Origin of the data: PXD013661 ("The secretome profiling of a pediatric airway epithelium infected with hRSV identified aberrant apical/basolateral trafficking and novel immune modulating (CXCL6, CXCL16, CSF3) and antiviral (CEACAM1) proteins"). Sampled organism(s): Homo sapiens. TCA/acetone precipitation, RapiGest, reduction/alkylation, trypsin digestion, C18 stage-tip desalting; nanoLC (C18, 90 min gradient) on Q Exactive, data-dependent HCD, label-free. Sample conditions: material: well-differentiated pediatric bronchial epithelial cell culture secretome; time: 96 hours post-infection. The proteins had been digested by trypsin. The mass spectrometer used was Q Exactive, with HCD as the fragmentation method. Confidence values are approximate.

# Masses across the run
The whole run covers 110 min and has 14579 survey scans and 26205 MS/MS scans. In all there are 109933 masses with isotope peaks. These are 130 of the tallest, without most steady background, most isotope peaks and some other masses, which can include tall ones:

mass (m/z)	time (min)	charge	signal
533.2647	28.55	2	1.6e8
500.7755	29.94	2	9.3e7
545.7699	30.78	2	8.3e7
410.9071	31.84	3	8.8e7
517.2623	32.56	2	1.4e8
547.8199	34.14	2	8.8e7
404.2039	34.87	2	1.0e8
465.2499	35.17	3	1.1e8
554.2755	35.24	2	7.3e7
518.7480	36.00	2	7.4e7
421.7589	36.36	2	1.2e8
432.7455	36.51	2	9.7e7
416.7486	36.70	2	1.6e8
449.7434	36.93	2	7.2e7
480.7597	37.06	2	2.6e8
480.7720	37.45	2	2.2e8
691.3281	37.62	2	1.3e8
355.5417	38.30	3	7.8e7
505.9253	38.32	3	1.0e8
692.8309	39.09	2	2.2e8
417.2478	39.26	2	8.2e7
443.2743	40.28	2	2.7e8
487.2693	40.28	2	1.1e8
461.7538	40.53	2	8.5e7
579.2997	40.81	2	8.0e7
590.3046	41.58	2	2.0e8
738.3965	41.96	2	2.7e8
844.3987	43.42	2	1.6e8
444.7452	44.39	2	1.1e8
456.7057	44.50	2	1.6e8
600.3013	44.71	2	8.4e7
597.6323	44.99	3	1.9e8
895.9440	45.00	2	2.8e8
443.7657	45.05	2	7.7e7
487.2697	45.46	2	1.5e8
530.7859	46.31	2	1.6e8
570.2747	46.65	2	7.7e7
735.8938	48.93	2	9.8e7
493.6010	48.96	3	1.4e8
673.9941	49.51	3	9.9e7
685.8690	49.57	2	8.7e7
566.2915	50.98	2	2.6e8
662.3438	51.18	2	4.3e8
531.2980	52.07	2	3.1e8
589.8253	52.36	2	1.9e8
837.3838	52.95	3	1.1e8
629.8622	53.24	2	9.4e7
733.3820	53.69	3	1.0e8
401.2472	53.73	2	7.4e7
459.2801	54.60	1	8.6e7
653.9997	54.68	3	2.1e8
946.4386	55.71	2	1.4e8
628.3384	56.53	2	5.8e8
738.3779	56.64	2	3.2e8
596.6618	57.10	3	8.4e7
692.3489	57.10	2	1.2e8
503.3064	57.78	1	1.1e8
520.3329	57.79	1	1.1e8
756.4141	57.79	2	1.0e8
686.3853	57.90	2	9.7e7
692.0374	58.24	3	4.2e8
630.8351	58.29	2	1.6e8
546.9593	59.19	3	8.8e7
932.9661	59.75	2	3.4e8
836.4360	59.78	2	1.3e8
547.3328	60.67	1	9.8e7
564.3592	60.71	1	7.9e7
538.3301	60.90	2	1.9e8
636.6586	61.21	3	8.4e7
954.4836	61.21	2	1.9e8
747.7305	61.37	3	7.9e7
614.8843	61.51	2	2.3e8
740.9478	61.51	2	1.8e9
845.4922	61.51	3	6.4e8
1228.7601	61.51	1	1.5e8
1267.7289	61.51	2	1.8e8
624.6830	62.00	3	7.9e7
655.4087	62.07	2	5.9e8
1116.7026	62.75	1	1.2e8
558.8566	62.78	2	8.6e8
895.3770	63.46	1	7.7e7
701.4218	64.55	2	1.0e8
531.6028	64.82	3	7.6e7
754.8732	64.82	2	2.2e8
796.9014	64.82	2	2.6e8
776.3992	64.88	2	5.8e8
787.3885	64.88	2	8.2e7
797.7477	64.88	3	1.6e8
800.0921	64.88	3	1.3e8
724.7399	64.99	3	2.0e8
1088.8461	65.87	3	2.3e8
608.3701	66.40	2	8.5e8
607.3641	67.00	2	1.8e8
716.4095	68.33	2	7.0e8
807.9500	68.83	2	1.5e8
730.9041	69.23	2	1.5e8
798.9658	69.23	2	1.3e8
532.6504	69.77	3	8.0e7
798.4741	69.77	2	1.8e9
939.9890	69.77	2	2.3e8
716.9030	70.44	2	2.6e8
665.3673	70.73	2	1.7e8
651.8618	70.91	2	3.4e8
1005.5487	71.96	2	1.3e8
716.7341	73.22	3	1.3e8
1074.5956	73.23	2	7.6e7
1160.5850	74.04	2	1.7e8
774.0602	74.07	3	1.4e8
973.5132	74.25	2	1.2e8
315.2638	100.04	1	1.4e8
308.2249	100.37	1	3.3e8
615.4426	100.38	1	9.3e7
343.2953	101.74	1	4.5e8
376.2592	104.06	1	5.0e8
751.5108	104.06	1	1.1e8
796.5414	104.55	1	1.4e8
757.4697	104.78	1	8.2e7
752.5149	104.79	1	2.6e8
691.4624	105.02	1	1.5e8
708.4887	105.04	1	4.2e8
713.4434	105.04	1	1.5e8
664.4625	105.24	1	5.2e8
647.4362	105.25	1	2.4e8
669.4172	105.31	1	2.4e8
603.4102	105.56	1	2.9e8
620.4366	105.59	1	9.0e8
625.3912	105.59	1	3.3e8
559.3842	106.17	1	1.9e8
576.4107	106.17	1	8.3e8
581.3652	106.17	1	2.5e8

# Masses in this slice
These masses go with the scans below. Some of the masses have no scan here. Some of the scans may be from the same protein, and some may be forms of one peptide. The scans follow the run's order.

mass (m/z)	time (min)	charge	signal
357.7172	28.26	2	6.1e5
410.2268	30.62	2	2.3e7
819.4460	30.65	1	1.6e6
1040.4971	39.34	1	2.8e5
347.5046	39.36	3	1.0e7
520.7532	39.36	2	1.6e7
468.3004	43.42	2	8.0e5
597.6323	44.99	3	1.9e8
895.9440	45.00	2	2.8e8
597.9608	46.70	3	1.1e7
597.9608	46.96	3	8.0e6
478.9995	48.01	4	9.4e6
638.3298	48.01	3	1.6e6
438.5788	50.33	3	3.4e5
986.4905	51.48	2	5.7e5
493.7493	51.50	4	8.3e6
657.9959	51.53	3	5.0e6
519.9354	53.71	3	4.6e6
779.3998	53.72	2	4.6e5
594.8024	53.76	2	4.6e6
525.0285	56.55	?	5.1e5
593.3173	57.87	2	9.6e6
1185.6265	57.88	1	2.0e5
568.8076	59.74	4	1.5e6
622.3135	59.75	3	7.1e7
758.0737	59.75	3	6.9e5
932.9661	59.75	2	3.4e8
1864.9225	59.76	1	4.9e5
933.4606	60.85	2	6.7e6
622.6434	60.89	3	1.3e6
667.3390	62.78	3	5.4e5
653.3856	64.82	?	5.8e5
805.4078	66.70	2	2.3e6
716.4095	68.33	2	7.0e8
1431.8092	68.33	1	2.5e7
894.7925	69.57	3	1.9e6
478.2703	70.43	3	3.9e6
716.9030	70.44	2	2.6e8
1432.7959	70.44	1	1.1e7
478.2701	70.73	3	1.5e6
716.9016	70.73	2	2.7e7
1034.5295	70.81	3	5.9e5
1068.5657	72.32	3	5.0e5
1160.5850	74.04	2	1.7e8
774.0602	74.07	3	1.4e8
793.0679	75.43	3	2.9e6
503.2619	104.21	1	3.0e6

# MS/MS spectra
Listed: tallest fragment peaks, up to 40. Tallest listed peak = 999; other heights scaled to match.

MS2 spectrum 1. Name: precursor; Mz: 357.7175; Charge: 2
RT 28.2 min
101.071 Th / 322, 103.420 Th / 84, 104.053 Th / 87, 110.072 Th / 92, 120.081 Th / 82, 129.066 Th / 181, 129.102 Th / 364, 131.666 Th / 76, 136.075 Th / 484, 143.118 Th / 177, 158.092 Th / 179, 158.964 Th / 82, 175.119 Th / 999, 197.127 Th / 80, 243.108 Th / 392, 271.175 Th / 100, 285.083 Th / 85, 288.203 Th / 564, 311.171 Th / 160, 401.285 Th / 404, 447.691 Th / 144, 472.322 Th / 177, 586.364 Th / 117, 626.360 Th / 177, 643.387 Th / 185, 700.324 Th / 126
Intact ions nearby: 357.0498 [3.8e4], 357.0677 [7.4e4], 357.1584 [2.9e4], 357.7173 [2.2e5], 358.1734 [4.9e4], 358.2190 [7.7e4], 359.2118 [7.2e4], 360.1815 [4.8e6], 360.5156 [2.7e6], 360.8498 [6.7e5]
Sequence: AGNAILR
ID confidence: almost certain, 99%
Other possibilities: n/a
Peak labels: 101.071 (a_2); 129.066 (b_2); 158.092 (y_1-NH3); 175.119 (y_1); 243.108 (b_3); 271.175 (y_2-NH3); 288.203 (y_2); 401.285 (y_3); 472.322 (y_4); 586.364 (y_5); 626.360 (y_6-NH3); 643.387 (y_6)

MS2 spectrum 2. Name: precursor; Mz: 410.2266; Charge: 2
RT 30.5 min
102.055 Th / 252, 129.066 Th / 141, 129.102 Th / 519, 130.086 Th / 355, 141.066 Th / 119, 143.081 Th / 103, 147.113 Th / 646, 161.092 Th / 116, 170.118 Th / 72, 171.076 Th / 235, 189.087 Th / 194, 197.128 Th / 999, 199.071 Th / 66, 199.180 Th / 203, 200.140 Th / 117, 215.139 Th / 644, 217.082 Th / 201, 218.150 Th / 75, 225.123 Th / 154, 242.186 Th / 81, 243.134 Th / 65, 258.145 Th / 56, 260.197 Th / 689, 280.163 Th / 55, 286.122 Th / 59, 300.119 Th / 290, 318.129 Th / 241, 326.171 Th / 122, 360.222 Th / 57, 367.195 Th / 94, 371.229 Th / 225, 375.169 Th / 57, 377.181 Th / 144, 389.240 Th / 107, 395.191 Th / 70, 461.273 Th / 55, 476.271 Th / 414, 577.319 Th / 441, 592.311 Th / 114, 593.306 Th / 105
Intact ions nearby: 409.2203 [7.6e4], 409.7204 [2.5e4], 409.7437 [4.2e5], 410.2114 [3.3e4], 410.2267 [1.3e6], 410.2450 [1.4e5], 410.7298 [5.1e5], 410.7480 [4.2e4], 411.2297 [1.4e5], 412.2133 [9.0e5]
Sequence: ELTSELK
ID confidence: almost certain, 99%
Other possibilities: n/a
Peak labels: 102.055 (a_1); 129.102 (y_1-H2O); 130.086 (y_1-NH3); 147.113 (y_1); 161.092 (internal-TS-CO); 171.076 (internal-TS-H2O); 189.087 (internal-TS); 199.071 (internal-SE-H2O); 215.139 (a_2); 217.082 (internal-SE); 225.123 (b_2-H2O); 242.186 (y_2-H2O); 243.134 (b_2); 260.197 (y_2); 300.119 (internal-TSE-H2O); 318.129 (internal-TSE); 326.171 (b_3-H2O); 371.229 (y_3-H2O); 389.240 (y_3); 476.271 (y_4); 577.319 (y_5)

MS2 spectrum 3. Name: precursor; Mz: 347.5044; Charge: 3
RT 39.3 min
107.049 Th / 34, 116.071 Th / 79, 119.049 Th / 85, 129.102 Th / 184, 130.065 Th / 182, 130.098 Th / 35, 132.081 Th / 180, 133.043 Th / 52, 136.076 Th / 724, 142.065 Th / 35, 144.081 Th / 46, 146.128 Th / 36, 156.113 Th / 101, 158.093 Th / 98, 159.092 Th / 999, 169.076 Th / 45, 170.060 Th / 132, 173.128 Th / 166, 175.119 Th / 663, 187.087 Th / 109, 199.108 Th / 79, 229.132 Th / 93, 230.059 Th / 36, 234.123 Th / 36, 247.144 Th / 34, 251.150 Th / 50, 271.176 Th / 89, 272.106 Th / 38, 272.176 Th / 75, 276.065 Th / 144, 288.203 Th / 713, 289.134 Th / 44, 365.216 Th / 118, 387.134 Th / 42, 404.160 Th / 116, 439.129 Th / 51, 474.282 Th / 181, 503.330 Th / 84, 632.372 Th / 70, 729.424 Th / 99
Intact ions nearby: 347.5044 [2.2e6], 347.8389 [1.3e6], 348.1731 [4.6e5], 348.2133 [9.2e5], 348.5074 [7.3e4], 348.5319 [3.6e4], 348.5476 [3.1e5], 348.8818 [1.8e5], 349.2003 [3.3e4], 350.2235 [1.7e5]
Sequence: KC[Carbamidomethyl]DYWIR
ID confidence: almost certain, 99%
Other possibilities: n/a
Peak labels: 133.043 (Imm-C(cam)); 136.076 (Imm-Y); 158.093 (y_1-NH3); 159.092 (Imm-W); 175.119 (y_1); 229.132 (y_3-NH3^2); 271.176 (y_2-NH3); 272.106 (b_2-NH3); 276.065 (internal-C[Carbamidomethyl]D); 288.203 (y_2); 289.134 (b_2); 387.134 (b_3-NH3); 404.160 (b_3); 439.129 (internal-C[Carbamidomethyl]DY); 474.282 (y_3)

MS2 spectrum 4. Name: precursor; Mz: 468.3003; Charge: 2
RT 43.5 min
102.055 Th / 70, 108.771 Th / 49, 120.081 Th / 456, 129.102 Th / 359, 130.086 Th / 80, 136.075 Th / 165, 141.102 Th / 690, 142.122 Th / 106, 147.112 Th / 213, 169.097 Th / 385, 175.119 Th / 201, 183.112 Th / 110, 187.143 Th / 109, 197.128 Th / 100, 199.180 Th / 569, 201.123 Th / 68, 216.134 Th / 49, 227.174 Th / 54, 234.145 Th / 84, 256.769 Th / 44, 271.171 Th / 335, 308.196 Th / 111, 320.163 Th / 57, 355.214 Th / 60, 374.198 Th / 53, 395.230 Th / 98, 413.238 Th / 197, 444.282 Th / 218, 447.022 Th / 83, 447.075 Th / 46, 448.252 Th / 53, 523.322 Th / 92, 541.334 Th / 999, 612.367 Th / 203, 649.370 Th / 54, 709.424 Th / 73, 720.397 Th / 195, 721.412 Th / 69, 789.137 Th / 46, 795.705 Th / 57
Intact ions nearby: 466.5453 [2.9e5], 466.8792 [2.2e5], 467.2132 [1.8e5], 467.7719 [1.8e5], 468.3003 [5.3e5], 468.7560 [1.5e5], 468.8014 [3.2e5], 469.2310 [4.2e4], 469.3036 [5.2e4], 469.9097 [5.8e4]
Sequence: LIPAPPLSK
ID confidence: almost certain, 99%
Other possibilities: n/a
Peak labels: 129.102 (y_1-H2O); 130.086 (y_1-NH3); 141.102 (internal-PA-CO); 147.112 (y_1); 169.097 (internal-PA); 183.112 (internal-LS-H2O); 199.180 (a_2); 201.123 (internal-LS); 216.134 (y_2-H2O); 227.174 (b_2); 234.145 (y_2); 271.171 (y_5^2); 308.196 (internal-PPL); 355.214 (y_7^2); 395.230 (internal-PPLS); 444.282 (y_4); 523.322 (y_5-H2O); 541.334 (y_5); 612.367 (y_6); 709.424 (y_7)

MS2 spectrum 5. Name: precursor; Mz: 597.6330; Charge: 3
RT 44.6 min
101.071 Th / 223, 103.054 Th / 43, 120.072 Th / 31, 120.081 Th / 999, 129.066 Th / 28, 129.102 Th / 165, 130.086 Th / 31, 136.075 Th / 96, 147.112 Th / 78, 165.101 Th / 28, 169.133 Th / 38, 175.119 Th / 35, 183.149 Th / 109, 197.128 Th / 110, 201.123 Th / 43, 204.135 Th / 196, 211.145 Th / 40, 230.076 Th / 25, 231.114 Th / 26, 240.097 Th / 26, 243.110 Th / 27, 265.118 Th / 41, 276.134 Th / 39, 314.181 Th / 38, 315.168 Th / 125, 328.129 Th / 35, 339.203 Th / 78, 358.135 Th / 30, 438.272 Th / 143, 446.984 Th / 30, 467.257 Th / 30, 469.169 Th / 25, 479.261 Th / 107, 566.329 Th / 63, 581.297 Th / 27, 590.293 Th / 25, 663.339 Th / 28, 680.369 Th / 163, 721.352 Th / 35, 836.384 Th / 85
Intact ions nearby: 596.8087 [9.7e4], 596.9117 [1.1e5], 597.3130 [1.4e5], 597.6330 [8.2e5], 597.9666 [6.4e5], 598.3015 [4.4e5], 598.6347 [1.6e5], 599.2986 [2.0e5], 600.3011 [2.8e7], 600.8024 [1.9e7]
Sequence: VPLQQNFQDNQFQGK
ID confidence: almost certain, 99%
Other possibilities: n/a
Peak labels: 101.071 (Imm-Q); 120.081 (Imm-F); 129.102 (y_1-H2O); 130.086 (y_1-NH3); 147.112 (y_1); 169.133 (a_2); 183.149 (internal-PL-CO); 197.128 (b_2); 204.135 (y_2); 211.145 (internal-PL); 230.076 (internal-DN); 243.110 (internal-QN); 276.134 (internal-FQ); 314.181 (y_3-H2O); 315.168 (y_3-NH3); 339.203 (internal-PLQ); 358.135 (internal-QDN); 438.272 (b_4); 467.257 (internal-PLQQ); 479.261 (y_4); 566.329 (b_5); 590.293 (y_5-NH3); 663.339 (b_6-NH3); 680.369 (b_6); 721.352 (y_6); 836.384 (y_7)

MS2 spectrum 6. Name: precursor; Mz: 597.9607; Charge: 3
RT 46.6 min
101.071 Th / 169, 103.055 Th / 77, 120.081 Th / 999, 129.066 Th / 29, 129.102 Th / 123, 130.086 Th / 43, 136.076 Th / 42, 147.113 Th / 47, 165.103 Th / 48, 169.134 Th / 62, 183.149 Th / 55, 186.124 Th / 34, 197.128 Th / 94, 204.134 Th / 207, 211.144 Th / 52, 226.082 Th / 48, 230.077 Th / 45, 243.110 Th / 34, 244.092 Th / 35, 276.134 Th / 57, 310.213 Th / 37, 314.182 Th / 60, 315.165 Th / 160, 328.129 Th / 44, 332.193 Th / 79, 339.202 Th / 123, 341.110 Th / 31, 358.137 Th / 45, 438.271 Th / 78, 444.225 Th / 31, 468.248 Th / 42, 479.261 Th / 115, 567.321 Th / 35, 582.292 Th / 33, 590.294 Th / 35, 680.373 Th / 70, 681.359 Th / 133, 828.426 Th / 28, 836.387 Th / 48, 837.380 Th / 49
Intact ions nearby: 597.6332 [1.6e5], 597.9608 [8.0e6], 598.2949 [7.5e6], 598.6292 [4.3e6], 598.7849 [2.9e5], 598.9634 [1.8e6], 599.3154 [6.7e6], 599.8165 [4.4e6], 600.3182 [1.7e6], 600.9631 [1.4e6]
Relative to scan 5, the neutral mass is about 0.98 Da heavier. Recurring here: scan 5's b_2, b_4, y_1, y_2, y_4 and y_7. Moved by the same mass: scan 5's b_6 to 681.359.
Sequence: VPLQQN[Deamidated]FQDNQFQGK
ID confidence: about even, 60%
Other possibilities: VPLQQ[Deamidated]NFQDNQFQGK, less likely, 25%
Positional isomers that this scan does not fully resolve.
Peak labels (best match): 101.071 (Imm-Q); 120.081 (Imm-F); 129.102 (y_1-H2O); 130.086 (y_1-NH3); 147.113 (y_1); 169.134 (a_2); 183.149 (internal-PL-CO); 186.124 (y_2-H2O); 197.128 (b_2); 204.134 (y_2); 211.144 (internal-PL); 230.077 (internal-DN); 243.110 (internal-NQ); 244.092 (internal-QN[Deamidated]); 276.134 (internal-FQ); 310.213 (b_3); 314.182 (y_3-H2O); 315.165 (y_3-NH3); 332.193 (y_3); 339.202 (internal-PLQ); 358.137 (internal-QDN); 438.271 (b_4); 479.261 (y_4); 582.292 (internal-PLQQN[Deamidated]); 590.294 (y_5-NH3); 681.359 (b_6); 828.426 (b_7); 836.387 (y_7)

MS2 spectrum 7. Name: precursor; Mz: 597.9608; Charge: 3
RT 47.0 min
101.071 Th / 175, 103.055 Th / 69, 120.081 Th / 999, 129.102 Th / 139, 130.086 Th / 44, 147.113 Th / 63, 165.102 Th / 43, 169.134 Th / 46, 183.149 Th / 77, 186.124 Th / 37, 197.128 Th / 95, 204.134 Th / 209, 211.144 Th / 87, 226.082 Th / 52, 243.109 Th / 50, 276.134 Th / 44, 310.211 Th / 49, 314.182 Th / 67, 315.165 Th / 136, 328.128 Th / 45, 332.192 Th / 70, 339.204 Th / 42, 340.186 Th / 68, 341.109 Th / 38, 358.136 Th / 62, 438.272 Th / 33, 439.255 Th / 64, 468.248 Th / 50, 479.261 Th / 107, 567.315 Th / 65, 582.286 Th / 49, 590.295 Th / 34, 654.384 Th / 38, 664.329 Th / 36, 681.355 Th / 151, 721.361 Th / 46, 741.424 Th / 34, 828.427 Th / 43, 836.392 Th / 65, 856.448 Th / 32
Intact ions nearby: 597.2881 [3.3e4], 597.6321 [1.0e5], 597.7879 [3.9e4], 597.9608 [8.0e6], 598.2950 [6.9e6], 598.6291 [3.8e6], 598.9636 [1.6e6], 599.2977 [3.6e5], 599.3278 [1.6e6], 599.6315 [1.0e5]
Relative to scan 5, the neutral mass is about 0.98 Da heavier. The peaks in common include that scan's b_2, y_1, y_2, y_4, y_6 and y_7. Moved by the same mass: scan 5's b_4 to 439.255, b_5 to 567.315, b_6 to 681.355.
Sequence: VPLQ[Deamidated]QNFQDNQFQGK
ID confidence: about even, 60%
Other possibilities: VPLQQ[Deamidated]NFQDNQFQGK, less likely, 25%; VPLQQN[Deamidated]FQDNQFQGK, less likely, 15%
Positional isomers that this scan does not fully resolve.
Peak labels (best match): 101.071 (Imm-Q); 120.081 (Imm-F); 129.102 (y_1-H2O); 130.086 (y_1-NH3); 147.113 (y_1); 169.134 (a_2); 183.149 (internal-PL-CO); 186.124 (y_2-H2O); 197.128 (b_2); 204.134 (y_2); 211.144 (internal-PL); 243.109 (internal-QN); 276.134 (internal-FQ); 310.211 (b_3); 314.182 (y_3-H2O); 315.165 (y_3-NH3); 332.192 (y_3); 340.186 (internal-PLQ[Deamidated]); 358.136 (internal-QDN); 439.255 (b_4); 468.248 (internal-PLQ[Deamidated]Q); 479.261 (y_4); 567.315 (b_5); 582.286 (internal-PLQ[Deamidated]QN); 590.295 (y_5-NH3); 664.329 (b_6-NH3); 681.355 (b_6); 721.361 (y_6); 828.427 (b_7); 836.392 (y_7)

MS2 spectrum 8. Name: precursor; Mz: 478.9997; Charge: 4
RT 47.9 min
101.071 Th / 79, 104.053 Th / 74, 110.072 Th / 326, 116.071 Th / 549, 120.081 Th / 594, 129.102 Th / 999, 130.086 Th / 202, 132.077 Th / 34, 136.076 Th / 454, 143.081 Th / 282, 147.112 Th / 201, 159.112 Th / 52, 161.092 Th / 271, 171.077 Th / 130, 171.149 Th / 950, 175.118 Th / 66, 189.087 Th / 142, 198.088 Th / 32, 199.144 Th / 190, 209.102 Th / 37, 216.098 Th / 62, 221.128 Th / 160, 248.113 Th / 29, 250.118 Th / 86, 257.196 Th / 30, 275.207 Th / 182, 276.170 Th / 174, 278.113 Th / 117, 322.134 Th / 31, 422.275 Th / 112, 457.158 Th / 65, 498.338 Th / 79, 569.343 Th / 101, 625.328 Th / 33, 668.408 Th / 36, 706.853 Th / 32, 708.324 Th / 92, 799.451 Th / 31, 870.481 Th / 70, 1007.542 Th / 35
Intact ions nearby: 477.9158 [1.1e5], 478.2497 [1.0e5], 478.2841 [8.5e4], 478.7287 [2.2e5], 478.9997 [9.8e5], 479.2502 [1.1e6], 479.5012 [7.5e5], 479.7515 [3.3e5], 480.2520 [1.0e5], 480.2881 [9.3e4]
Sequence: VVSTNYNQHAMVFFKK
ID confidence: almost certain, 99%
Other possibilities: n/a
Peak labels: 101.071 (Imm-Q); 104.053 (Imm-M); 110.072 (Imm-H); 120.081 (Imm-F); 129.102 (y_1-H2O); 130.086 (y_1-NH3); 136.076 (Imm-Y); 147.112 (y_1); 161.092 (internal-ST-CO); 171.077 (internal-ST-H2O); 171.149 (a_2); 189.087 (internal-ST); 198.088 (internal-TN-H2O); 199.144 (b_2); 209.102 (internal-HA); 216.098 (internal-TN); 250.118 (internal-NY-CO); 257.196 (y_2-H2O); 275.207 (y_2); 276.170 (internal-FK); 278.113 (internal-NY); 422.275 (y_3); 569.343 (y_4); 625.328 (y_10^2); 668.408 (y_5); 706.853 (y_11^2); 799.451 (y_6); 870.481 (y_7); 1007.542 (y_8)

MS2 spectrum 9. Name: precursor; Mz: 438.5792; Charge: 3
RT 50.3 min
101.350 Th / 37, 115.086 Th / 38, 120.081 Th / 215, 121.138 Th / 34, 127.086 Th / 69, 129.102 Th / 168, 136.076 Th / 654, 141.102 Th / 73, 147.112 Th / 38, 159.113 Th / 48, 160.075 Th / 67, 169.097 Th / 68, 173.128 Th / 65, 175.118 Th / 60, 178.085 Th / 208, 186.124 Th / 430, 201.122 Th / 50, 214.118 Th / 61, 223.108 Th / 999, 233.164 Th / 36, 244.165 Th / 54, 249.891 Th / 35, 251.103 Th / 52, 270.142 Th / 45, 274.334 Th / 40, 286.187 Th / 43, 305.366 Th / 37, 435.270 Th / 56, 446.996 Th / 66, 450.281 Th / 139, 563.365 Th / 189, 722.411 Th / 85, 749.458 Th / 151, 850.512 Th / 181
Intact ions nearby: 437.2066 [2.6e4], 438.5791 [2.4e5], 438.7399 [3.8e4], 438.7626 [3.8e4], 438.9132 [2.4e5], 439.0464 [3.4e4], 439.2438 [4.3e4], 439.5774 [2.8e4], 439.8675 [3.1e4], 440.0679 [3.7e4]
Sequence: SYNVTSVLFRK
ID confidence: almost certain, 99%
Other possibilities: n/a
Peak labels: 120.081 (Imm-F); 129.102 (y_1-H2O); 136.076 (Imm-Y); 147.112 (y_1); 173.128 (internal-VT-CO); 186.124 (internal-NV-CO); 201.122 (internal-VT); 214.118 (internal-NV); 223.108 (a_2); 251.103 (b_2); 286.187 (y_2-NH3); 450.281 (y_3); 563.365 (y_4); 749.458 (y_6); 850.512 (y_7)

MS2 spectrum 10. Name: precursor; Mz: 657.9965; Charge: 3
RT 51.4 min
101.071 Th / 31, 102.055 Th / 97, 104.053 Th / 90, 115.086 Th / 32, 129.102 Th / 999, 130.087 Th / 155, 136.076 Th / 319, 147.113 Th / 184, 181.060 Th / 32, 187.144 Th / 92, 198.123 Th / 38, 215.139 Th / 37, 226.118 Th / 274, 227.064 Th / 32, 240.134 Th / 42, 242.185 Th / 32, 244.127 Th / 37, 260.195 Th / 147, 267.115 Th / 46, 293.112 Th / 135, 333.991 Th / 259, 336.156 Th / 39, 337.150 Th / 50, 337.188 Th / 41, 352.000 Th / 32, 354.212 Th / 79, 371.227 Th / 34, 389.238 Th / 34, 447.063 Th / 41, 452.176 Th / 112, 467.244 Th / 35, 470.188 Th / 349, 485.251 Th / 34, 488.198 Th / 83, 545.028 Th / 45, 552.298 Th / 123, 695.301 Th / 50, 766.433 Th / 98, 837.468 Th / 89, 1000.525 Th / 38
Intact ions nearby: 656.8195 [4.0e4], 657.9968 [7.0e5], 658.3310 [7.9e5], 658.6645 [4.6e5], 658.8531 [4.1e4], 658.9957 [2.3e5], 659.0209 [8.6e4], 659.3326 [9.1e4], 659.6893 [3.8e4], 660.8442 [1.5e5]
Sequence: EDKDPQKMYATIYELK
ID confidence: almost certain, 99%
Other possibilities: n/a
Peak labels: 101.071 (Imm-Q); 102.055 (a_1); 104.053 (Imm-M); 129.102 (y_1-H2O); 130.087 (y_1-NH3); 136.076 (Imm-Y); 147.113 (y_1); 187.144 (internal-TI-CO); 198.123 (internal-PQ-CO); 215.139 (internal-TI); 226.118 (internal-PQ); 227.064 (b_2-H2O); 242.185 (y_2-H2O); 244.127 (internal-DK); 260.195 (y_2); 293.112 (internal-YE); 336.156 (internal-YAT); 354.212 (internal-PQK); 371.227 (y_3-H2O); 389.238 (y_3); 470.188 (b_4-H2O); 485.251 (internal-PQKM); 488.198 (b_4); 552.298 (y_4); 695.301 (b_6-H2O); 766.433 (y_6); 837.468 (y_7); 1000.525 (y_8)

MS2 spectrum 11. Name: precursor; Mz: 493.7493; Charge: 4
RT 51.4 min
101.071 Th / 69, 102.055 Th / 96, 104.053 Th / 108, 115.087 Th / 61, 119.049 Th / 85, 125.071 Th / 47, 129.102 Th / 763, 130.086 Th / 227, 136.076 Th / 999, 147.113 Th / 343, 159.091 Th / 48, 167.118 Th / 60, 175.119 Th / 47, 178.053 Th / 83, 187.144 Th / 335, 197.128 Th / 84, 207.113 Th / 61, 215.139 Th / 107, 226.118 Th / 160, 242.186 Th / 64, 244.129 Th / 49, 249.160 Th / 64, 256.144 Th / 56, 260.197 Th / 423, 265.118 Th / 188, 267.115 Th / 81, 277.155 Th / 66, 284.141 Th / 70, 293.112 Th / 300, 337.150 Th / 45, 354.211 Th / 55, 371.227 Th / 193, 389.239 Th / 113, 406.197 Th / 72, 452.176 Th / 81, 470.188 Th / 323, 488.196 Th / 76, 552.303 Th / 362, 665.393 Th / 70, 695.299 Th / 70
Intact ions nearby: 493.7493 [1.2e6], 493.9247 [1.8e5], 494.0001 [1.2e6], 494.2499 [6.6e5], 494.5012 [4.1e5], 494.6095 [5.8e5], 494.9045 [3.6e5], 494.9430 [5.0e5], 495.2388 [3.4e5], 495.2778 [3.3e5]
The same neutral mass as scan 10, in a different charge state and at about the same time. Shared peaks include scan 10's b_4, y_1, y_2, y_3 and y_4.
Sequence: EDKDPQKMYATIYELK
ID confidence: highly likely, 90%
Other possibilities: n/a
Peak labels: 101.071 (Imm-Q); 102.055 (a_1); 104.053 (Imm-M); 129.102 (y_1-H2O); 130.086 (y_1-NH3); 136.076 (Imm-Y); 147.113 (y_1); 187.144 (internal-TI-CO); 197.128 (internal-TI-H2O); 215.139 (internal-TI); 226.118 (internal-PQ); 242.186 (y_2-H2O); 244.129 (internal-DK); 249.160 (internal-IY-CO); 260.197 (y_2); 265.118 (internal-YE-CO); 277.155 (internal-IY); 293.112 (internal-YE); 354.211 (internal-PQK); 371.227 (y_3-H2O); 389.239 (y_3); 406.197 (internal-IYE); 470.188 (b_4-H2O); 488.196 (b_4); 552.303 (y_4); 665.393 (y_5); 695.299 (b_6-H2O)

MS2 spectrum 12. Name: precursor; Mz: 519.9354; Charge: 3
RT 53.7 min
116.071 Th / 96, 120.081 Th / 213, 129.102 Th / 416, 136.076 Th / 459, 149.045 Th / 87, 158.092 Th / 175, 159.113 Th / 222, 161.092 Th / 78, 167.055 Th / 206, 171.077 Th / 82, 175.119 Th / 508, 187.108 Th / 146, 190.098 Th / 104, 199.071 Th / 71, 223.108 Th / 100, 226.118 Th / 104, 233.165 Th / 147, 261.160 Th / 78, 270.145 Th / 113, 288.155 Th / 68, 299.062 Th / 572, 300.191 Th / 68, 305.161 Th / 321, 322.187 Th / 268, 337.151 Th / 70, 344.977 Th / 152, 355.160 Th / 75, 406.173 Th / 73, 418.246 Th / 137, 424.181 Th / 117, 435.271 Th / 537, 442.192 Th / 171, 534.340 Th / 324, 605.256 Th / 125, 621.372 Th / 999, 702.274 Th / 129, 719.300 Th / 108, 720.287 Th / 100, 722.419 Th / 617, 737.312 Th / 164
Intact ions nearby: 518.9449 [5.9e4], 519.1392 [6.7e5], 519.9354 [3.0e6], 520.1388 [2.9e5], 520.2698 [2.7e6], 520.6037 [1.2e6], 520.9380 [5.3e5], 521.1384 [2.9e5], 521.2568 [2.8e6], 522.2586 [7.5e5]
Sequence: EDKSYNVTSVLFR
ID confidence: almost certain, 99%
Other possibilities: n/a
Peak labels: 120.081 (Imm-F); 136.076 (Imm-Y); 158.092 (y_1-NH3); 159.113 (internal-SV-CO); 175.119 (y_1); 187.108 (internal-SV); 233.165 (internal-LF-CO); 261.160 (internal-LF); 270.145 (internal-VTS-H2O); 288.155 (internal-VTS); 300.191 (internal-SVL); 305.161 (y_2-NH3); 322.187 (y_2); 355.160 (b_3-H2O); 418.246 (y_3-NH3); 435.271 (y_3); 442.192 (b_4-H2O); 534.340 (y_4); 605.256 (b_5-H2O); 621.372 (y_5); 719.300 (b_6-H2O); 720.287 (b_6-NH3); 722.419 (y_6); 737.312 (b_6)

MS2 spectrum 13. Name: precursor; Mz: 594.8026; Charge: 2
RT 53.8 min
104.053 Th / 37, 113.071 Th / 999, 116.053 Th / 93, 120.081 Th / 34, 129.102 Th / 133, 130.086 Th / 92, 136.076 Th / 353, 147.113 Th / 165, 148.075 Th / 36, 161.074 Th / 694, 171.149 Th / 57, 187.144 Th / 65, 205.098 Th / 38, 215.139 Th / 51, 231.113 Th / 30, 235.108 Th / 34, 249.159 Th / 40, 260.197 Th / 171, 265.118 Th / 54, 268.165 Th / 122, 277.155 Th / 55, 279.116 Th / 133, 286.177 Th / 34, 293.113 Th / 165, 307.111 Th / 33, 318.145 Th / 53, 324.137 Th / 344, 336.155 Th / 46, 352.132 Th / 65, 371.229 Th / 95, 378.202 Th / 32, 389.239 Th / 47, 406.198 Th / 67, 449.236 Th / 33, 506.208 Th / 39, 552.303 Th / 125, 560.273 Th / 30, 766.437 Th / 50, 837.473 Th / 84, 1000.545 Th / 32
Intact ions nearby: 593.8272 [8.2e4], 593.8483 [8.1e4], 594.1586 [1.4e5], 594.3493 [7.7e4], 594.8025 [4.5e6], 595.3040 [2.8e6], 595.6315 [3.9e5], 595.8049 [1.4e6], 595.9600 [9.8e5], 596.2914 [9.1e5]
Against scan 10, this peptide measures about 783.38 Da lighter. Recurring here: that scan's y_1, y_2, y_3, y_4, y_6, y_7 and y_8.
Sequence: [Carbamidomethyl]-MYATIYELK
ID confidence: highly likely, 90%
Other possibilities: n/a
Peak labels: 104.053 (Imm-M); 129.102 (y_1-H2O); 130.086 (y_1-NH3); 136.076 (Imm-Y); 147.113 (y_1); 161.074 (a_1); 187.144 (internal-TI-CO); 215.139 (internal-TI); 235.108 (internal-YA); 249.159 (internal-IY-CO); 260.197 (y_2); 265.118 (internal-YE-CO); 268.165 (internal-ATI-H2O); 277.155 (internal-IY); 286.177 (internal-ATI); 293.113 (internal-YE); 318.145 (internal-YAT-H2O); 324.137 (a_2); 336.155 (internal-YAT); 352.132 (b_2); 371.229 (y_3-H2O); 378.202 (internal-TIY); 389.239 (y_3); 406.198 (internal-IYE); 449.236 (internal-YATI); 506.208 (b_4-H2O); 552.303 (y_4); 766.437 (y_6); 837.473 (y_7); 1000.545 (y_8)

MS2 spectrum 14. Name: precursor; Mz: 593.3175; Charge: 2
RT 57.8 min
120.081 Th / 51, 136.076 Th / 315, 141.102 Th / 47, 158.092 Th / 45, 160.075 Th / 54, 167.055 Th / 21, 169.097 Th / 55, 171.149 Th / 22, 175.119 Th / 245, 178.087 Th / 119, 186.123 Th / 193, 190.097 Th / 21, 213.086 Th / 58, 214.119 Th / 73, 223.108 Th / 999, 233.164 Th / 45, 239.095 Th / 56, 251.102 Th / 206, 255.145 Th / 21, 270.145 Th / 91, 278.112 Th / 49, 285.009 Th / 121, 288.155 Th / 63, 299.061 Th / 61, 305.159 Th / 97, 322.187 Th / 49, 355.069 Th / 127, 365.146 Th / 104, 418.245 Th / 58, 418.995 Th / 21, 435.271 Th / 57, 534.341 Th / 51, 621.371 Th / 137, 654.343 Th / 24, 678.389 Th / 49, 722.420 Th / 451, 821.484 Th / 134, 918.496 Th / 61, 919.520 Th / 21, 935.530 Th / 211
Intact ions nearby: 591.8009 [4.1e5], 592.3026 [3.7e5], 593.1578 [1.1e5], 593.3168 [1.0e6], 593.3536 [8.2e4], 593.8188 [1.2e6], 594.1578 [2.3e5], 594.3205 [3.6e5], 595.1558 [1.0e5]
Against scan 9, this peptide measures about 128.10 Da lighter. Recurring here: scan 9's b_2. Shifted by that mass: scan 9's y_3 to 322.187 (y_2 here), y_4 to 435.271 (y_3 here), y_6 to 621.371 (y_5 here), y_7 to 722.420 (y_6 here).
Sequence: SYNVTSVLFR
ID confidence: almost certain, 99%
Other possibilities: n/a
Peak labels: 120.081 (Imm-F); 136.076 (Imm-Y); 158.092 (y_1-NH3); 175.119 (y_1); 186.123 (internal-NV-CO); 214.119 (internal-NV); 223.108 (a_2); 251.102 (b_2); 270.145 (internal-VTS-H2O); 278.112 (internal-YN); 288.155 (internal-VTS); 305.159 (y_2-NH3); 322.187 (y_2); 365.146 (b_3); 418.245 (y_3-NH3); 435.271 (y_3); 534.341 (y_4); 621.371 (y_5); 722.420 (y_6); 821.484 (y_7); 918.496 (y_8-NH3); 935.530 (y_8)

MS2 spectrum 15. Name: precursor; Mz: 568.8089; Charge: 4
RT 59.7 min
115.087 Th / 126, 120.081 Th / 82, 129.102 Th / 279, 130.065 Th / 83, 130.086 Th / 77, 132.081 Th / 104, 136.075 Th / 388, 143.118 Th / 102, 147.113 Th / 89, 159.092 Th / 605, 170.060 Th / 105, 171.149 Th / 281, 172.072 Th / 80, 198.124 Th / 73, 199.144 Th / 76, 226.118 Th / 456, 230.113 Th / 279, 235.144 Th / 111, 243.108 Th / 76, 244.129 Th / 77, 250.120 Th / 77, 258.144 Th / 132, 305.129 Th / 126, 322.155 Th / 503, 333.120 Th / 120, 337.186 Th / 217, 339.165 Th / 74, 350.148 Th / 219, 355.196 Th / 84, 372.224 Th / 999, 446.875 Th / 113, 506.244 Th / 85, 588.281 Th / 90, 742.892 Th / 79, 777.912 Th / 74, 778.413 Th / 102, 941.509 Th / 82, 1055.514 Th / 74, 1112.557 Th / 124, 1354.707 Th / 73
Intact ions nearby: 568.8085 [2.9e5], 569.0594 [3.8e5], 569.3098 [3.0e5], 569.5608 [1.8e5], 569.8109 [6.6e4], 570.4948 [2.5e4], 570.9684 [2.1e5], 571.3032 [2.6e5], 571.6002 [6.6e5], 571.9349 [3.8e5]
Sequence: WYVVGLAGNAILREDKDPQK
ID confidence: highly likely, 90%
Other possibilities: n/a
Peak labels: 129.102 (y_1-H2O); 130.086 (y_1-NH3); 136.075 (Imm-Y); 147.113 (y_1); 159.092 (Imm-W); 171.149 (internal-VV-CO); 172.072 (internal-GN); 198.124 (internal-PQ-CO); 199.144 (internal-VV); 226.118 (internal-PQ); 243.108 (internal-AGN); 244.129 (y_4^2); 258.144 (y_2-NH3); 322.155 (a_2); 350.148 (b_2); 355.196 (y_3-NH3); 372.224 (y_3); 777.912 (y_14^2); 778.413 (y_14^2 isotope)

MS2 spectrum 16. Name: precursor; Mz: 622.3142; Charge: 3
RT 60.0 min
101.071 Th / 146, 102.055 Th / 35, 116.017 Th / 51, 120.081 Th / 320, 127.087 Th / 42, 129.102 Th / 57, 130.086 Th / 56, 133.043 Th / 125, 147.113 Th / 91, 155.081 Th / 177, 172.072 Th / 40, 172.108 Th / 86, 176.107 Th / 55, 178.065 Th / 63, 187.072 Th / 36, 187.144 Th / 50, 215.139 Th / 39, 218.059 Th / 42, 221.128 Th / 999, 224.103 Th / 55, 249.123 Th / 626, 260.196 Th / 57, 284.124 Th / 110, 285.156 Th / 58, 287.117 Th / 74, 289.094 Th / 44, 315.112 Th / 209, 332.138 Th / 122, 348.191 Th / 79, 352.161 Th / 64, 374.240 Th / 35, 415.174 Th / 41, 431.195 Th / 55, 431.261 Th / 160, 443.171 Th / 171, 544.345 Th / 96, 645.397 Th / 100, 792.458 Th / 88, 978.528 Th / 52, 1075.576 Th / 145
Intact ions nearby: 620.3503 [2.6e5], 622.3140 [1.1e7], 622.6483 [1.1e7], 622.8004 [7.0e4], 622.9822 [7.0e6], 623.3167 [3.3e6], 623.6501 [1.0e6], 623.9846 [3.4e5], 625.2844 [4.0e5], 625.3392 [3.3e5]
Sequence: TFVPGC[Carbamidomethyl]QPGEFTLGNIK
ID confidence: almost certain, 99%
Other possibilities: n/a
Peak labels: 101.071 (Imm-Q); 102.055 (Imm-E); 120.081 (Imm-F); 127.087 (internal-PG-CO); 129.102 (y_1-H2O); 130.086 (y_1-NH3); 133.043 (Imm-C(cam)); 147.113 (y_1); 155.081 (internal-PG); 172.072 (internal-GN); 187.072 (internal-GE); 187.144 (internal-TL-CO); 215.139 (internal-TL); 218.059 (internal-GC[Carbamidomethyl]); 221.128 (a_2); 249.123 (b_2); 260.196 (y_2); 284.124 (internal-PGE); 285.156 (internal-LGN); 289.094 (internal-C[Carbamidomethyl]Q); 315.112 (internal-PGC[Carbamidomethyl]); 348.191 (b_3); 374.240 (y_3); 431.195 (internal-PGEF); 431.261 (y_4); 443.171 (internal-PGC[Carbamidomethyl]Q); 544.345 (y_5); 645.397 (y_6); 792.458 (y_7); 978.528 (y_9); 1075.576 (y_10)

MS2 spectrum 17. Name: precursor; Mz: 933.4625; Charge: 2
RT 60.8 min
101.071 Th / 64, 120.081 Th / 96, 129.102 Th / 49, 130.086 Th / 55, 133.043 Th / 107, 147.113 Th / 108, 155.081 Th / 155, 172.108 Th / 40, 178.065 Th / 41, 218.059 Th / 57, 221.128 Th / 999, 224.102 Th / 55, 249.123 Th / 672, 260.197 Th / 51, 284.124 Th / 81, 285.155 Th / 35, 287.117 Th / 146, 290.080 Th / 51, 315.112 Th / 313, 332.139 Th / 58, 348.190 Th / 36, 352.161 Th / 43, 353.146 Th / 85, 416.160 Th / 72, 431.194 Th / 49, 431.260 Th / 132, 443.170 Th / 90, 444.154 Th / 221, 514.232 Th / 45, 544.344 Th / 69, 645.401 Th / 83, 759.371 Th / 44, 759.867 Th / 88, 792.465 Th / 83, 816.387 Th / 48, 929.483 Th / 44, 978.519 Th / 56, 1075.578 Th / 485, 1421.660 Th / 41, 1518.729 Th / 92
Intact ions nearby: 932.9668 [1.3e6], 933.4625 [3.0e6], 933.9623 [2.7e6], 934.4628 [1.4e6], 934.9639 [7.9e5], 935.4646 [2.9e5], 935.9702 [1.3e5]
Compared with scan 16, the neutral mass is about 0.99 Da heavier. Shared peaks include that scan's y_1, y_2, y_4, y_5, y_6, y_7, y_9 and y_10.
Sequence: TFVPGC[Carbamidomethyl]Q[Deamidated]PGEFTLGNIK
ID confidence: highly likely, 95%
Other possibilities: n/a
Peak labels: 120.081 (Imm-F); 129.102 (y_1-H2O); 130.086 (y_1-NH3); 133.043 (Imm-C(cam)); 147.113 (y_1); 155.081 (internal-PG); 218.059 (internal-GC[Carbamidomethyl]); 221.128 (a_2); 249.123 (b_2); 260.197 (y_2); 284.124 (internal-Q[Deamidated]PG); 285.155 (internal-LGN); 290.080 (internal-C[Carbamidomethyl]Q[Deamidated]); 315.112 (internal-PGC[Carbamidomethyl]); 348.190 (b_3); 431.194 (internal-PGEF); 431.260 (y_4); 444.154 (internal-PGC[Carbamidomethyl]Q[Deamidated]); 544.344 (y_5); 645.401 (y_6); 759.867 (y_14^2); 792.465 (y_7); 978.519 (y_9); 1075.578 (y_10); 1421.660 (y_13); 1518.729 (y_14)

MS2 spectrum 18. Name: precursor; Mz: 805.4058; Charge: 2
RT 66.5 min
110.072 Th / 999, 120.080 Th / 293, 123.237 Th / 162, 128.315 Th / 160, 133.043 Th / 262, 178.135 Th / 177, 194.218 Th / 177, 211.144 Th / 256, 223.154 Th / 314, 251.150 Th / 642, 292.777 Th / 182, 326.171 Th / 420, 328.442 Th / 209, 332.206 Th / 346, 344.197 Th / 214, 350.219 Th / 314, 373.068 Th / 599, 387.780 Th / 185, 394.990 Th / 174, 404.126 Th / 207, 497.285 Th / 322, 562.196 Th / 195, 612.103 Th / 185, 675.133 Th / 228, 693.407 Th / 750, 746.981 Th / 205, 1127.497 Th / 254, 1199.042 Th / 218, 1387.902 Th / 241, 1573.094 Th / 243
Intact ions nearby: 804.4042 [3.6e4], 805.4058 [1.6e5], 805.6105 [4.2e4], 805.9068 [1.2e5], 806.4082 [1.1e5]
Sequence: HIVFPVPIDQC[Carbamidomethyl]IDG
ID confidence: more likely than not, 75%
Other possibilities: n/a
Peak labels: 110.072 (Imm-H); 120.080 (Imm-F); 133.043 (Imm-C(cam)); 211.144 (internal-PI); 223.154 (a_2); 251.150 (b_2); 326.171 (internal-PID); 332.206 (b_3-H2O); 344.197 (internal-VFP); 350.219 (b_3); 404.126 (internal-DQC[Carbamidomethyl]); 497.285 (b_4); 693.407 (b_6)

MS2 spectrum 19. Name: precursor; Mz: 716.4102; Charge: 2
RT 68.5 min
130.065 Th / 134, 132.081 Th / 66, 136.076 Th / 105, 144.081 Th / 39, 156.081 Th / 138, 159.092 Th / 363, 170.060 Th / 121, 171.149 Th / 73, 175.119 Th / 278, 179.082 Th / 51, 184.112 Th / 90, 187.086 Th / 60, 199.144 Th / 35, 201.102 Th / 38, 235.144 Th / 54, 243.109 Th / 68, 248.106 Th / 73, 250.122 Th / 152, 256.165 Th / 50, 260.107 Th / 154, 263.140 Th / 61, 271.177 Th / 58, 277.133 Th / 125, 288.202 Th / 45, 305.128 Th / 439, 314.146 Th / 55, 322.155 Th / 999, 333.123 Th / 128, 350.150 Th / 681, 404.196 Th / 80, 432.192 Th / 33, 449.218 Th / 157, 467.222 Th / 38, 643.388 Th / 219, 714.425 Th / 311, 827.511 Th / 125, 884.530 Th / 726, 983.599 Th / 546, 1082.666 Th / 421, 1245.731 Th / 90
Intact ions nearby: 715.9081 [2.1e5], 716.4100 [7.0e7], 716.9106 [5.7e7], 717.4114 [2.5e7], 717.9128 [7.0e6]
Against scan 1, this peptide measures about 717.39 Da heavier. Recurring here: scan 1's y_1, y_2 and y_6.
Sequence: WYVVGLAGNAILR
ID confidence: almost certain, 99%
Other possibilities: n/a
Peak labels: 136.076 (Imm-Y); 159.092 (Imm-W); 171.149 (internal-VV-CO); 175.119 (y_1); 199.144 (internal-VV); 235.144 (internal-YV-CO); 243.109 (internal-AGN); 256.165 (internal-VVG); 263.140 (internal-YV); 271.177 (y_2-NH3); 288.202 (y_2); 314.146 (internal-AGNA); 322.155 (a_2); 350.150 (b_2); 449.218 (b_3); 643.388 (y_6); 714.425 (y_7); 827.511 (y_8); 884.530 (y_9); 983.599 (y_10); 1082.666 (y_11); 1245.731 (y_12)

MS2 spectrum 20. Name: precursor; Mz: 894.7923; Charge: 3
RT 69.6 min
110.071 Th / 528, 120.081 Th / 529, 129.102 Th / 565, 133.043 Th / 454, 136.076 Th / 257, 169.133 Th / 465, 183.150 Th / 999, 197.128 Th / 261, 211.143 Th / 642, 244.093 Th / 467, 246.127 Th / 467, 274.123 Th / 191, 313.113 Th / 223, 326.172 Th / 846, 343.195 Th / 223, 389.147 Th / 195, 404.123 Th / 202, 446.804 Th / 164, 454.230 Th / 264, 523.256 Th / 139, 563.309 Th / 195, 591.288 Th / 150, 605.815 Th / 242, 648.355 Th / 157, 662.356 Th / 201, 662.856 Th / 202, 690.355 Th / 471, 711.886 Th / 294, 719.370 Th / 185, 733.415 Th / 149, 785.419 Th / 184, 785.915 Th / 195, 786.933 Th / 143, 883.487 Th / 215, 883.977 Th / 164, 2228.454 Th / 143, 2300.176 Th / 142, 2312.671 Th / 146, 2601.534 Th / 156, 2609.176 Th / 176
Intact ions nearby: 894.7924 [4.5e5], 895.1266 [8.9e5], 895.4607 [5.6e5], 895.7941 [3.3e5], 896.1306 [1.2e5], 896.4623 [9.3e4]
Sequence: FSKSLGLPENHIVFPVPIDQC[Carbamidomethyl]IDG
ID confidence: highly likely, 90%
Other possibilities: n/a
Peak labels: 110.071 (Imm-H); 120.081 (Imm-F); 133.043 (Imm-C(cam)); 326.172 (internal-PID); 389.147 (internal-C[Carbamidomethyl]ID); 404.123 (internal-DQC[Carbamidomethyl]); 563.309 (b_5); 591.288 (internal-PENHI); 605.815 (b_11^2); 662.356 (b_12^2); 662.856 (b_12^2 isotope); 690.355 (internal-PENHIV); 711.886 (b_13^2); 733.415 (b_7); 785.419 (b_14^2); 785.915 (b_14^2 isotope); 883.487 (b_16^2)

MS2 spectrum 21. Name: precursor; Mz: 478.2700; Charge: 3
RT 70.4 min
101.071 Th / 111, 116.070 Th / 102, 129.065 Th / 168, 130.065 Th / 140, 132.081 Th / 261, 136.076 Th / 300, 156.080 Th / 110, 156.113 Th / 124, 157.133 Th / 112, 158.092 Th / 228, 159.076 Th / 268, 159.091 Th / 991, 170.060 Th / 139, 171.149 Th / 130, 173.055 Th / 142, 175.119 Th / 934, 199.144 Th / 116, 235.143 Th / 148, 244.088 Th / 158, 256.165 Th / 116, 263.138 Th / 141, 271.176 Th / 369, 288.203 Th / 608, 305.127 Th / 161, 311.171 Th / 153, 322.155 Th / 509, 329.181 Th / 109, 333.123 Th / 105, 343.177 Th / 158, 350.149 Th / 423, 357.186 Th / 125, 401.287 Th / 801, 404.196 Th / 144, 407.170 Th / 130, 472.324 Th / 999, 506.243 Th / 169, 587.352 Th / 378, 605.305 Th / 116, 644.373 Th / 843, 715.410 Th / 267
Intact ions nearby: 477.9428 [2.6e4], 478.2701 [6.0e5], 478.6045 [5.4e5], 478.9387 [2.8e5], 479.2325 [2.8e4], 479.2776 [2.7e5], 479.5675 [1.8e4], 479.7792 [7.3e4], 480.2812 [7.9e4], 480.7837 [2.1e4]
Compared with scan 19, the neutral mass is about 0.98 Da heavier. Shared peaks include that scan's b_2, y_1 and y_2. Moved by the same mass: scan 19's y_6 to 644.373, y_7 to 715.410.
Sequence: WYVVGLAGN[Deamidated]AILR
ID confidence: almost certain, 99%
Other possibilities: n/a
Peak labels: 101.071 (internal-AG-CO); 129.065 (internal-AG); 136.076 (Imm-Y); 158.092 (y_1-NH3); 159.091 (Imm-W); 171.149 (internal-VV-CO); 173.055 (internal-GN[Deamidated]); 175.119 (y_1); 199.144 (internal-VV); 235.143 (internal-YV-CO); 256.165 (internal-VVG); 263.138 (internal-YV); 271.176 (y_2-NH3); 288.203 (y_2); 322.155 (a_2); 350.149 (b_2); 401.287 (y_3); 472.324 (y_4); 587.352 (y_5); 605.305 (b_5); 644.373 (y_6); 715.410 (y_7)

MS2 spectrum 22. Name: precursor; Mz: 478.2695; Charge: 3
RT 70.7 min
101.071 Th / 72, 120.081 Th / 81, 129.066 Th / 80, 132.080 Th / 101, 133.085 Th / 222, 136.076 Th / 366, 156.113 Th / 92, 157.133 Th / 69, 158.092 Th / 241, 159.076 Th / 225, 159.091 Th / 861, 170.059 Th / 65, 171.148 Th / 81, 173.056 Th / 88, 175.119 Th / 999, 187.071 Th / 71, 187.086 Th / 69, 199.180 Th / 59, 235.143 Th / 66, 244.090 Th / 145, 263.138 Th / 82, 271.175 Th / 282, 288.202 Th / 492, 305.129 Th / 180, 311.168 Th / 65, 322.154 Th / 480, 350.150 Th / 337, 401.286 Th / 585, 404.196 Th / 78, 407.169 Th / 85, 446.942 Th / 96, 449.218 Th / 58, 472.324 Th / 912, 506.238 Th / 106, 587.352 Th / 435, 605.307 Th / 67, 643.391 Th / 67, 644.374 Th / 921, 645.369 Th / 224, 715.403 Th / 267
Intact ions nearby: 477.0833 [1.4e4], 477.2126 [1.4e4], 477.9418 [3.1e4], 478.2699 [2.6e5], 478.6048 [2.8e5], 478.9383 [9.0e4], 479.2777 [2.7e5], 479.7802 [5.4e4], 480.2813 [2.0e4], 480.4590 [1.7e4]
The same precursor as scan 21 and at about the same time. Shared peaks include that scan's b_5, y_1, y_2, y_3, y_4, y_5, y_6 and y_7.
Sequence: WYVVGLAGN[Deamidated]AILR
ID confidence: almost certain, 99%
Other possibilities: n/a
Peak labels: 101.071 (internal-AG-CO); 129.066 (internal-AG); 136.076 (Imm-Y); 158.092 (y_1-NH3); 159.076 (internal-N[Deamidated]A-CO); 159.091 (Imm-W); 173.056 (internal-GN[Deamidated]); 175.119 (y_1); 187.071 (internal-N[Deamidated]A); 235.143 (internal-YV-CO); 263.138 (internal-YV); 271.175 (y_2-NH3); 288.202 (y_2); 322.154 (a_2); 350.150 (b_2); 401.286 (y_3); 449.218 (b_3); 472.324 (y_4); 587.352 (y_5); 605.307 (b_5); 644.374 (y_6); 715.403 (y_7)

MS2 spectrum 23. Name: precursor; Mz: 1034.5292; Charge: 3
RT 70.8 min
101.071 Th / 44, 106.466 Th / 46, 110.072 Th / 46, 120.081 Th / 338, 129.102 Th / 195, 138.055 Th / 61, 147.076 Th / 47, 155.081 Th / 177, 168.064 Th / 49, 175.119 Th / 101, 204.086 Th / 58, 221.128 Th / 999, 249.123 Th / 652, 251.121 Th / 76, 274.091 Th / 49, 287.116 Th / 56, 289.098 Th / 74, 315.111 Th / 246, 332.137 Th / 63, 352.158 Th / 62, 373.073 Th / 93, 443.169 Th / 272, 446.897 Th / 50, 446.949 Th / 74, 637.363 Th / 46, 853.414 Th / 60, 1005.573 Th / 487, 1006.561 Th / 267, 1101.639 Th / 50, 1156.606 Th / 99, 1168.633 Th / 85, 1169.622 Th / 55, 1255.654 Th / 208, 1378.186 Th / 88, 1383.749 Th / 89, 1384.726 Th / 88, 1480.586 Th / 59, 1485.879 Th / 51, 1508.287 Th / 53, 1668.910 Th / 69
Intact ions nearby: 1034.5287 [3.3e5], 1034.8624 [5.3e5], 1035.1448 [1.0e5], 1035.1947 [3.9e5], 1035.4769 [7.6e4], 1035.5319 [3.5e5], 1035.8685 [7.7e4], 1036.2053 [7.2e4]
Sequence: TFVPGC[Carbamidomethyl]QPGEFTLGNIKSYPGLTSYLVR
ID confidence: highly likely, 90%
Other possibilities: n/a
Peak labels: 101.071 (Imm-Q); 120.081 (Imm-F); 155.081 (internal-PG); 175.119 (y_1); 221.128 (a_2); 249.123 (b_2); 315.111 (internal-PGC[Carbamidomethyl]); 443.169 (internal-PGC[Carbamidomethyl]Q); 637.363 (y_5); 1005.573 (y_9); 1006.561 (y_18-NH3^2); 1156.606 (y_21^2); 1168.633 (y_10); 1255.654 (y_11); 1383.749 (y_12)

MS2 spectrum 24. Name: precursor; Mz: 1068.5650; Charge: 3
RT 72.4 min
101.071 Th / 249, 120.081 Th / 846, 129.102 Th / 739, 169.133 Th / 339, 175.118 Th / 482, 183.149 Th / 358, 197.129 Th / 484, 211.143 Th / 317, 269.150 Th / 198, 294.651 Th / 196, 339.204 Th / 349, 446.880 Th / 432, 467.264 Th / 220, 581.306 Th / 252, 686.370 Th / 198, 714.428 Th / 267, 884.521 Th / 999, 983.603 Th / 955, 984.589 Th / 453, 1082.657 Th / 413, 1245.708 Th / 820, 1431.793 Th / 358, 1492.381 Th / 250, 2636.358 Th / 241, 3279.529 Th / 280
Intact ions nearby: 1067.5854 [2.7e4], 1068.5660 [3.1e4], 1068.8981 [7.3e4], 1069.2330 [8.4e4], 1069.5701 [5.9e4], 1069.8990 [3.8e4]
Against scan 19, the neutral mass is about 1771.87 Da heavier. The peaks in common include that scan's y_1, y_7, y_9, y_10, y_11 and y_12.
Sequence: VPLQQNFQDNQFQGKWYVVGLAGNAILR
ID confidence: highly likely, 90%
Other possibilities: n/a
Peak labels: 101.071 (Imm-Q); 120.081 (Imm-F); 169.133 (a_2); 175.118 (y_1); 183.149 (internal-PL-CO); 197.129 (b_2); 211.143 (internal-PL); 714.428 (y_7); 884.521 (y_9); 983.603 (y_10); 1082.657 (y_11); 1245.708 (y_12); 1431.793 (y_13)

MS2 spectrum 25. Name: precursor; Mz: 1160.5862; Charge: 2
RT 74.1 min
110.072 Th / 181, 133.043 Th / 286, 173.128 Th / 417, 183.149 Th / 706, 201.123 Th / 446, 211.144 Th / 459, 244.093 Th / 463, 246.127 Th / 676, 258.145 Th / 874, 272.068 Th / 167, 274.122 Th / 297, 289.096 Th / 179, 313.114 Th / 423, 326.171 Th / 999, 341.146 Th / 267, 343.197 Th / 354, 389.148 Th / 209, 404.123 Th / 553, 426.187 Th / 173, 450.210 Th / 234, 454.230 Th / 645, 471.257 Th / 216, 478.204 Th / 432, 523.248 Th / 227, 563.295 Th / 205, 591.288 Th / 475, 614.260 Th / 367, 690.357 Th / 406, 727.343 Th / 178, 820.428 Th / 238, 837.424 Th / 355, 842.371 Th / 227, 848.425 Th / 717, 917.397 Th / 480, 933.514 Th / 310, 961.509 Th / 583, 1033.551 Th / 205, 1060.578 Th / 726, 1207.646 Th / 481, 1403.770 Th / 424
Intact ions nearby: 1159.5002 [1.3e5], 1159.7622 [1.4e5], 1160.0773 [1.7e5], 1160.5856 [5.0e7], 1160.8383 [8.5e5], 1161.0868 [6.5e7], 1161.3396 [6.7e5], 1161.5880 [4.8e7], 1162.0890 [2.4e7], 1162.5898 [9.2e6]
Sequence: SLGLPENHIVFPVPIDQC[Carbamidomethyl]IDG
ID confidence: highly likely, 90%
Other possibilities: n/a
Peak labels: 110.072 (Imm-H); 133.043 (Imm-C(cam)); 173.128 (a_2); 201.123 (b_2); 258.145 (b_3); 326.171 (internal-PID); 341.146 (internal-PEN); 389.148 (internal-C[Carbamidomethyl]ID); 404.123 (internal-DQC[Carbamidomethyl]); 454.230 (internal-LPEN); 478.204 (internal-PENH); 591.288 (internal-PENHI); 614.260 (internal-PIDQC[Carbamidomethyl]); 690.357 (internal-PENHIV); 727.343 (internal-PIDQC[Carbamidomethyl]I); 820.428 (a_8); 848.425 (b_8); 917.397 (y_8); 933.514 (a_9); 961.509 (b_9); 1060.578 (b_10); 1207.646 (b_11); 1403.770 (b_13)

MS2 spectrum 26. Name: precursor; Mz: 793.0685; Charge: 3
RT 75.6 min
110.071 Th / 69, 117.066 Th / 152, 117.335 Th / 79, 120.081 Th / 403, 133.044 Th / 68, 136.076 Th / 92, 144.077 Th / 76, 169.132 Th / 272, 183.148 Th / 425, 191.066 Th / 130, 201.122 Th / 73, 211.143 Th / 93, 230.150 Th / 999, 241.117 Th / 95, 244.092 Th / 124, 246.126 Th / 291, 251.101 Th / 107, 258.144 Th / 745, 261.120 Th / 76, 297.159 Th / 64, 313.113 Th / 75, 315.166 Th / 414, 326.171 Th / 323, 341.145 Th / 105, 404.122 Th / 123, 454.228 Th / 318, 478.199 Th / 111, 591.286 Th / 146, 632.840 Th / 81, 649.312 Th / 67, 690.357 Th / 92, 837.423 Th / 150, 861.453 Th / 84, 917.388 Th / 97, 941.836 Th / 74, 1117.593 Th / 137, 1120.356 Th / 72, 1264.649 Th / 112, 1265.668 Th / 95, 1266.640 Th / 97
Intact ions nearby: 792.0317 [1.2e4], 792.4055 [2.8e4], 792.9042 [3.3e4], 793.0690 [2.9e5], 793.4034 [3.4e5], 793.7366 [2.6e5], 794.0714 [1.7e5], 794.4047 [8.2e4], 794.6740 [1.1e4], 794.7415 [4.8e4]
Sequence: [Carbamidomethyl]-SLGLPENHIVFPVPIDQC[Carbamidomethyl]IDG
ID confidence: less likely, 35%
Other possibilities: n/a
Peak labels: 110.071 (Imm-H); 117.066 (a_1); 120.081 (Imm-F); 133.044 (Imm-C(cam)); 183.148 (internal-LP-CO); 191.066 (y_2); 211.143 (internal-LP); 230.150 (a_2); 244.092 (internal-EN); 258.144 (b_2); 297.159 (b_3-H2O); 315.166 (b_3); 326.171 (internal-PID); 341.145 (internal-PEN); 404.122 (internal-DQC[Carbamidomethyl]); 454.228 (internal-LPEN); 591.286 (internal-PENHI); 632.840 (b_11^2); 690.357 (internal-PENHIV); 917.388 (y_8); 1117.593 (b_10); 1264.649 (b_11)

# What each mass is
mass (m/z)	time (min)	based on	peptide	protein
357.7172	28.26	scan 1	AGNAILR	LCN2
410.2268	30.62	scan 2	ELTSELK	LCN2
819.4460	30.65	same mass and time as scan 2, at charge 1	ELTSELK	LCN2
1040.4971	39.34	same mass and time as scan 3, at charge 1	KC[Carbamidomethyl]DYWIR	LCN2
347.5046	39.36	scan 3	KC[Carbamidomethyl]DYWIR	LCN2
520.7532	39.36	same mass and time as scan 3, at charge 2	KC[Carbamidomethyl]DYWIR	LCN2
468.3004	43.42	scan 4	LIPAPPLSK	LCN2
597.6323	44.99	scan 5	VPLQQNFQDNQFQGK	LCN2
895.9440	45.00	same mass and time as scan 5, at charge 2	VPLQQNFQDNQFQGK	LCN2
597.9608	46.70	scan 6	VPLQQN[Deamidated]FQDNQFQGK (site uncertain)	LCN2
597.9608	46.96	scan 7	VPLQ[Deamidated]QNFQDNQFQGK (site uncertain)	LCN2
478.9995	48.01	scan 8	VVSTNYNQHAMVFFKK	LCN2
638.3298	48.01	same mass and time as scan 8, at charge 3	VVSTNYNQHAMVFFKK	LCN2
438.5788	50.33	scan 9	SYNVTSVLFRK	LCN2
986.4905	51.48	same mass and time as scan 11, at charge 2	EDKDPQKMYATIYELK	LCN2
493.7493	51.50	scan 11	EDKDPQKMYATIYELK	LCN2
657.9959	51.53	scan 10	EDKDPQKMYATIYELK	LCN2
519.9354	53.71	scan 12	EDKSYNVTSVLFR	LCN2
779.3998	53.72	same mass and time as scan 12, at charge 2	EDKSYNVTSVLFR	LCN2
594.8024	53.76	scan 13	[Carbamidomethyl]-MYATIYELK	LCN2
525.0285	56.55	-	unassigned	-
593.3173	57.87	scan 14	SYNVTSVLFR	LCN2
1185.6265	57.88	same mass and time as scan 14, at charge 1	SYNVTSVLFR	LCN2
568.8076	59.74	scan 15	WYVVGLAGNAILREDKDPQK	LCN2
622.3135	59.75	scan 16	TFVPGC[Carbamidomethyl]QPGEFTLGNIK	LCN2
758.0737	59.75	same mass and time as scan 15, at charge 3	WYVVGLAGNAILREDKDPQK	LCN2
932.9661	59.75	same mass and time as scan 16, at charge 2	TFVPGC[Carbamidomethyl]QPGEFTLGNIK	LCN2
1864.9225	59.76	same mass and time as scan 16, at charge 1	TFVPGC[Carbamidomethyl]QPGEFTLGNIK	LCN2
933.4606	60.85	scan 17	TFVPGC[Carbamidomethyl]Q[Deamidated]PGEFTLGNIK	LCN2
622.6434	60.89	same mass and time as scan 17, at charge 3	TFVPGC[Carbamidomethyl]Q[Deamidated]PGEFTLGNIK	LCN2
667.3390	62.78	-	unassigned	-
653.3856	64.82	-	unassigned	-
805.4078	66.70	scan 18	HIVFPVPIDQC[Carbamidomethyl]IDG (uncertain)	LCN2, if the peptide is right
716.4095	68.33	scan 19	WYVVGLAGNAILR	LCN2
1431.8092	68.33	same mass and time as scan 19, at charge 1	WYVVGLAGNAILR	LCN2
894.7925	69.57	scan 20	FSKSLGLPENHIVFPVPIDQC[Carbamidomethyl]IDG	LCN2
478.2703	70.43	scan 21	WYVVGLAGN[Deamidated]AILR	LCN2
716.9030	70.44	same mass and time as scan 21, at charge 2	WYVVGLAGN[Deamidated]AILR	LCN2
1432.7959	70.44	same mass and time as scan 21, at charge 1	WYVVGLAGN[Deamidated]AILR	LCN2
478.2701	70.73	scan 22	WYVVGLAGN[Deamidated]AILR	LCN2
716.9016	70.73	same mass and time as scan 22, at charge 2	WYVVGLAGN[Deamidated]AILR	LCN2
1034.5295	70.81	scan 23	TFVPGC[Carbamidomethyl]QPGEFTLGNIKSYPGLTSYLVR	LCN2
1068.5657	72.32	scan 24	VPLQQNFQDNQFQGKWYVVGLAGNAILR	LCN2
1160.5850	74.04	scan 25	SLGLPENHIVFPVPIDQC[Carbamidomethyl]IDG	LCN2
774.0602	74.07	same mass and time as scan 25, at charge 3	SLGLPENHIVFPVPIDQC[Carbamidomethyl]IDG	LCN2
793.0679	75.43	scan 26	[Carbamidomethyl]-SLGLPENHIVFPVPIDQC[Carbamidomethyl]IDG (only a guess)	LCN2, if the peptide is right
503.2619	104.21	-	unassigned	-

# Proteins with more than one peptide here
- Scans 1, 2, 3, 4, 5, 6, 7, 8, 9, 10, 11, 12, 13, 14, 15, 16, 17, 19, 20, 21, 22, 23, 24 and 25: 18 peptides of Neutrophil gelatinase-associated lipocalin (LCN2, P80188). These scans cover residues 27-93, 95-145, 163-169 and 175-198 of its 198 residues. Scans 18 and 26 may belong here too.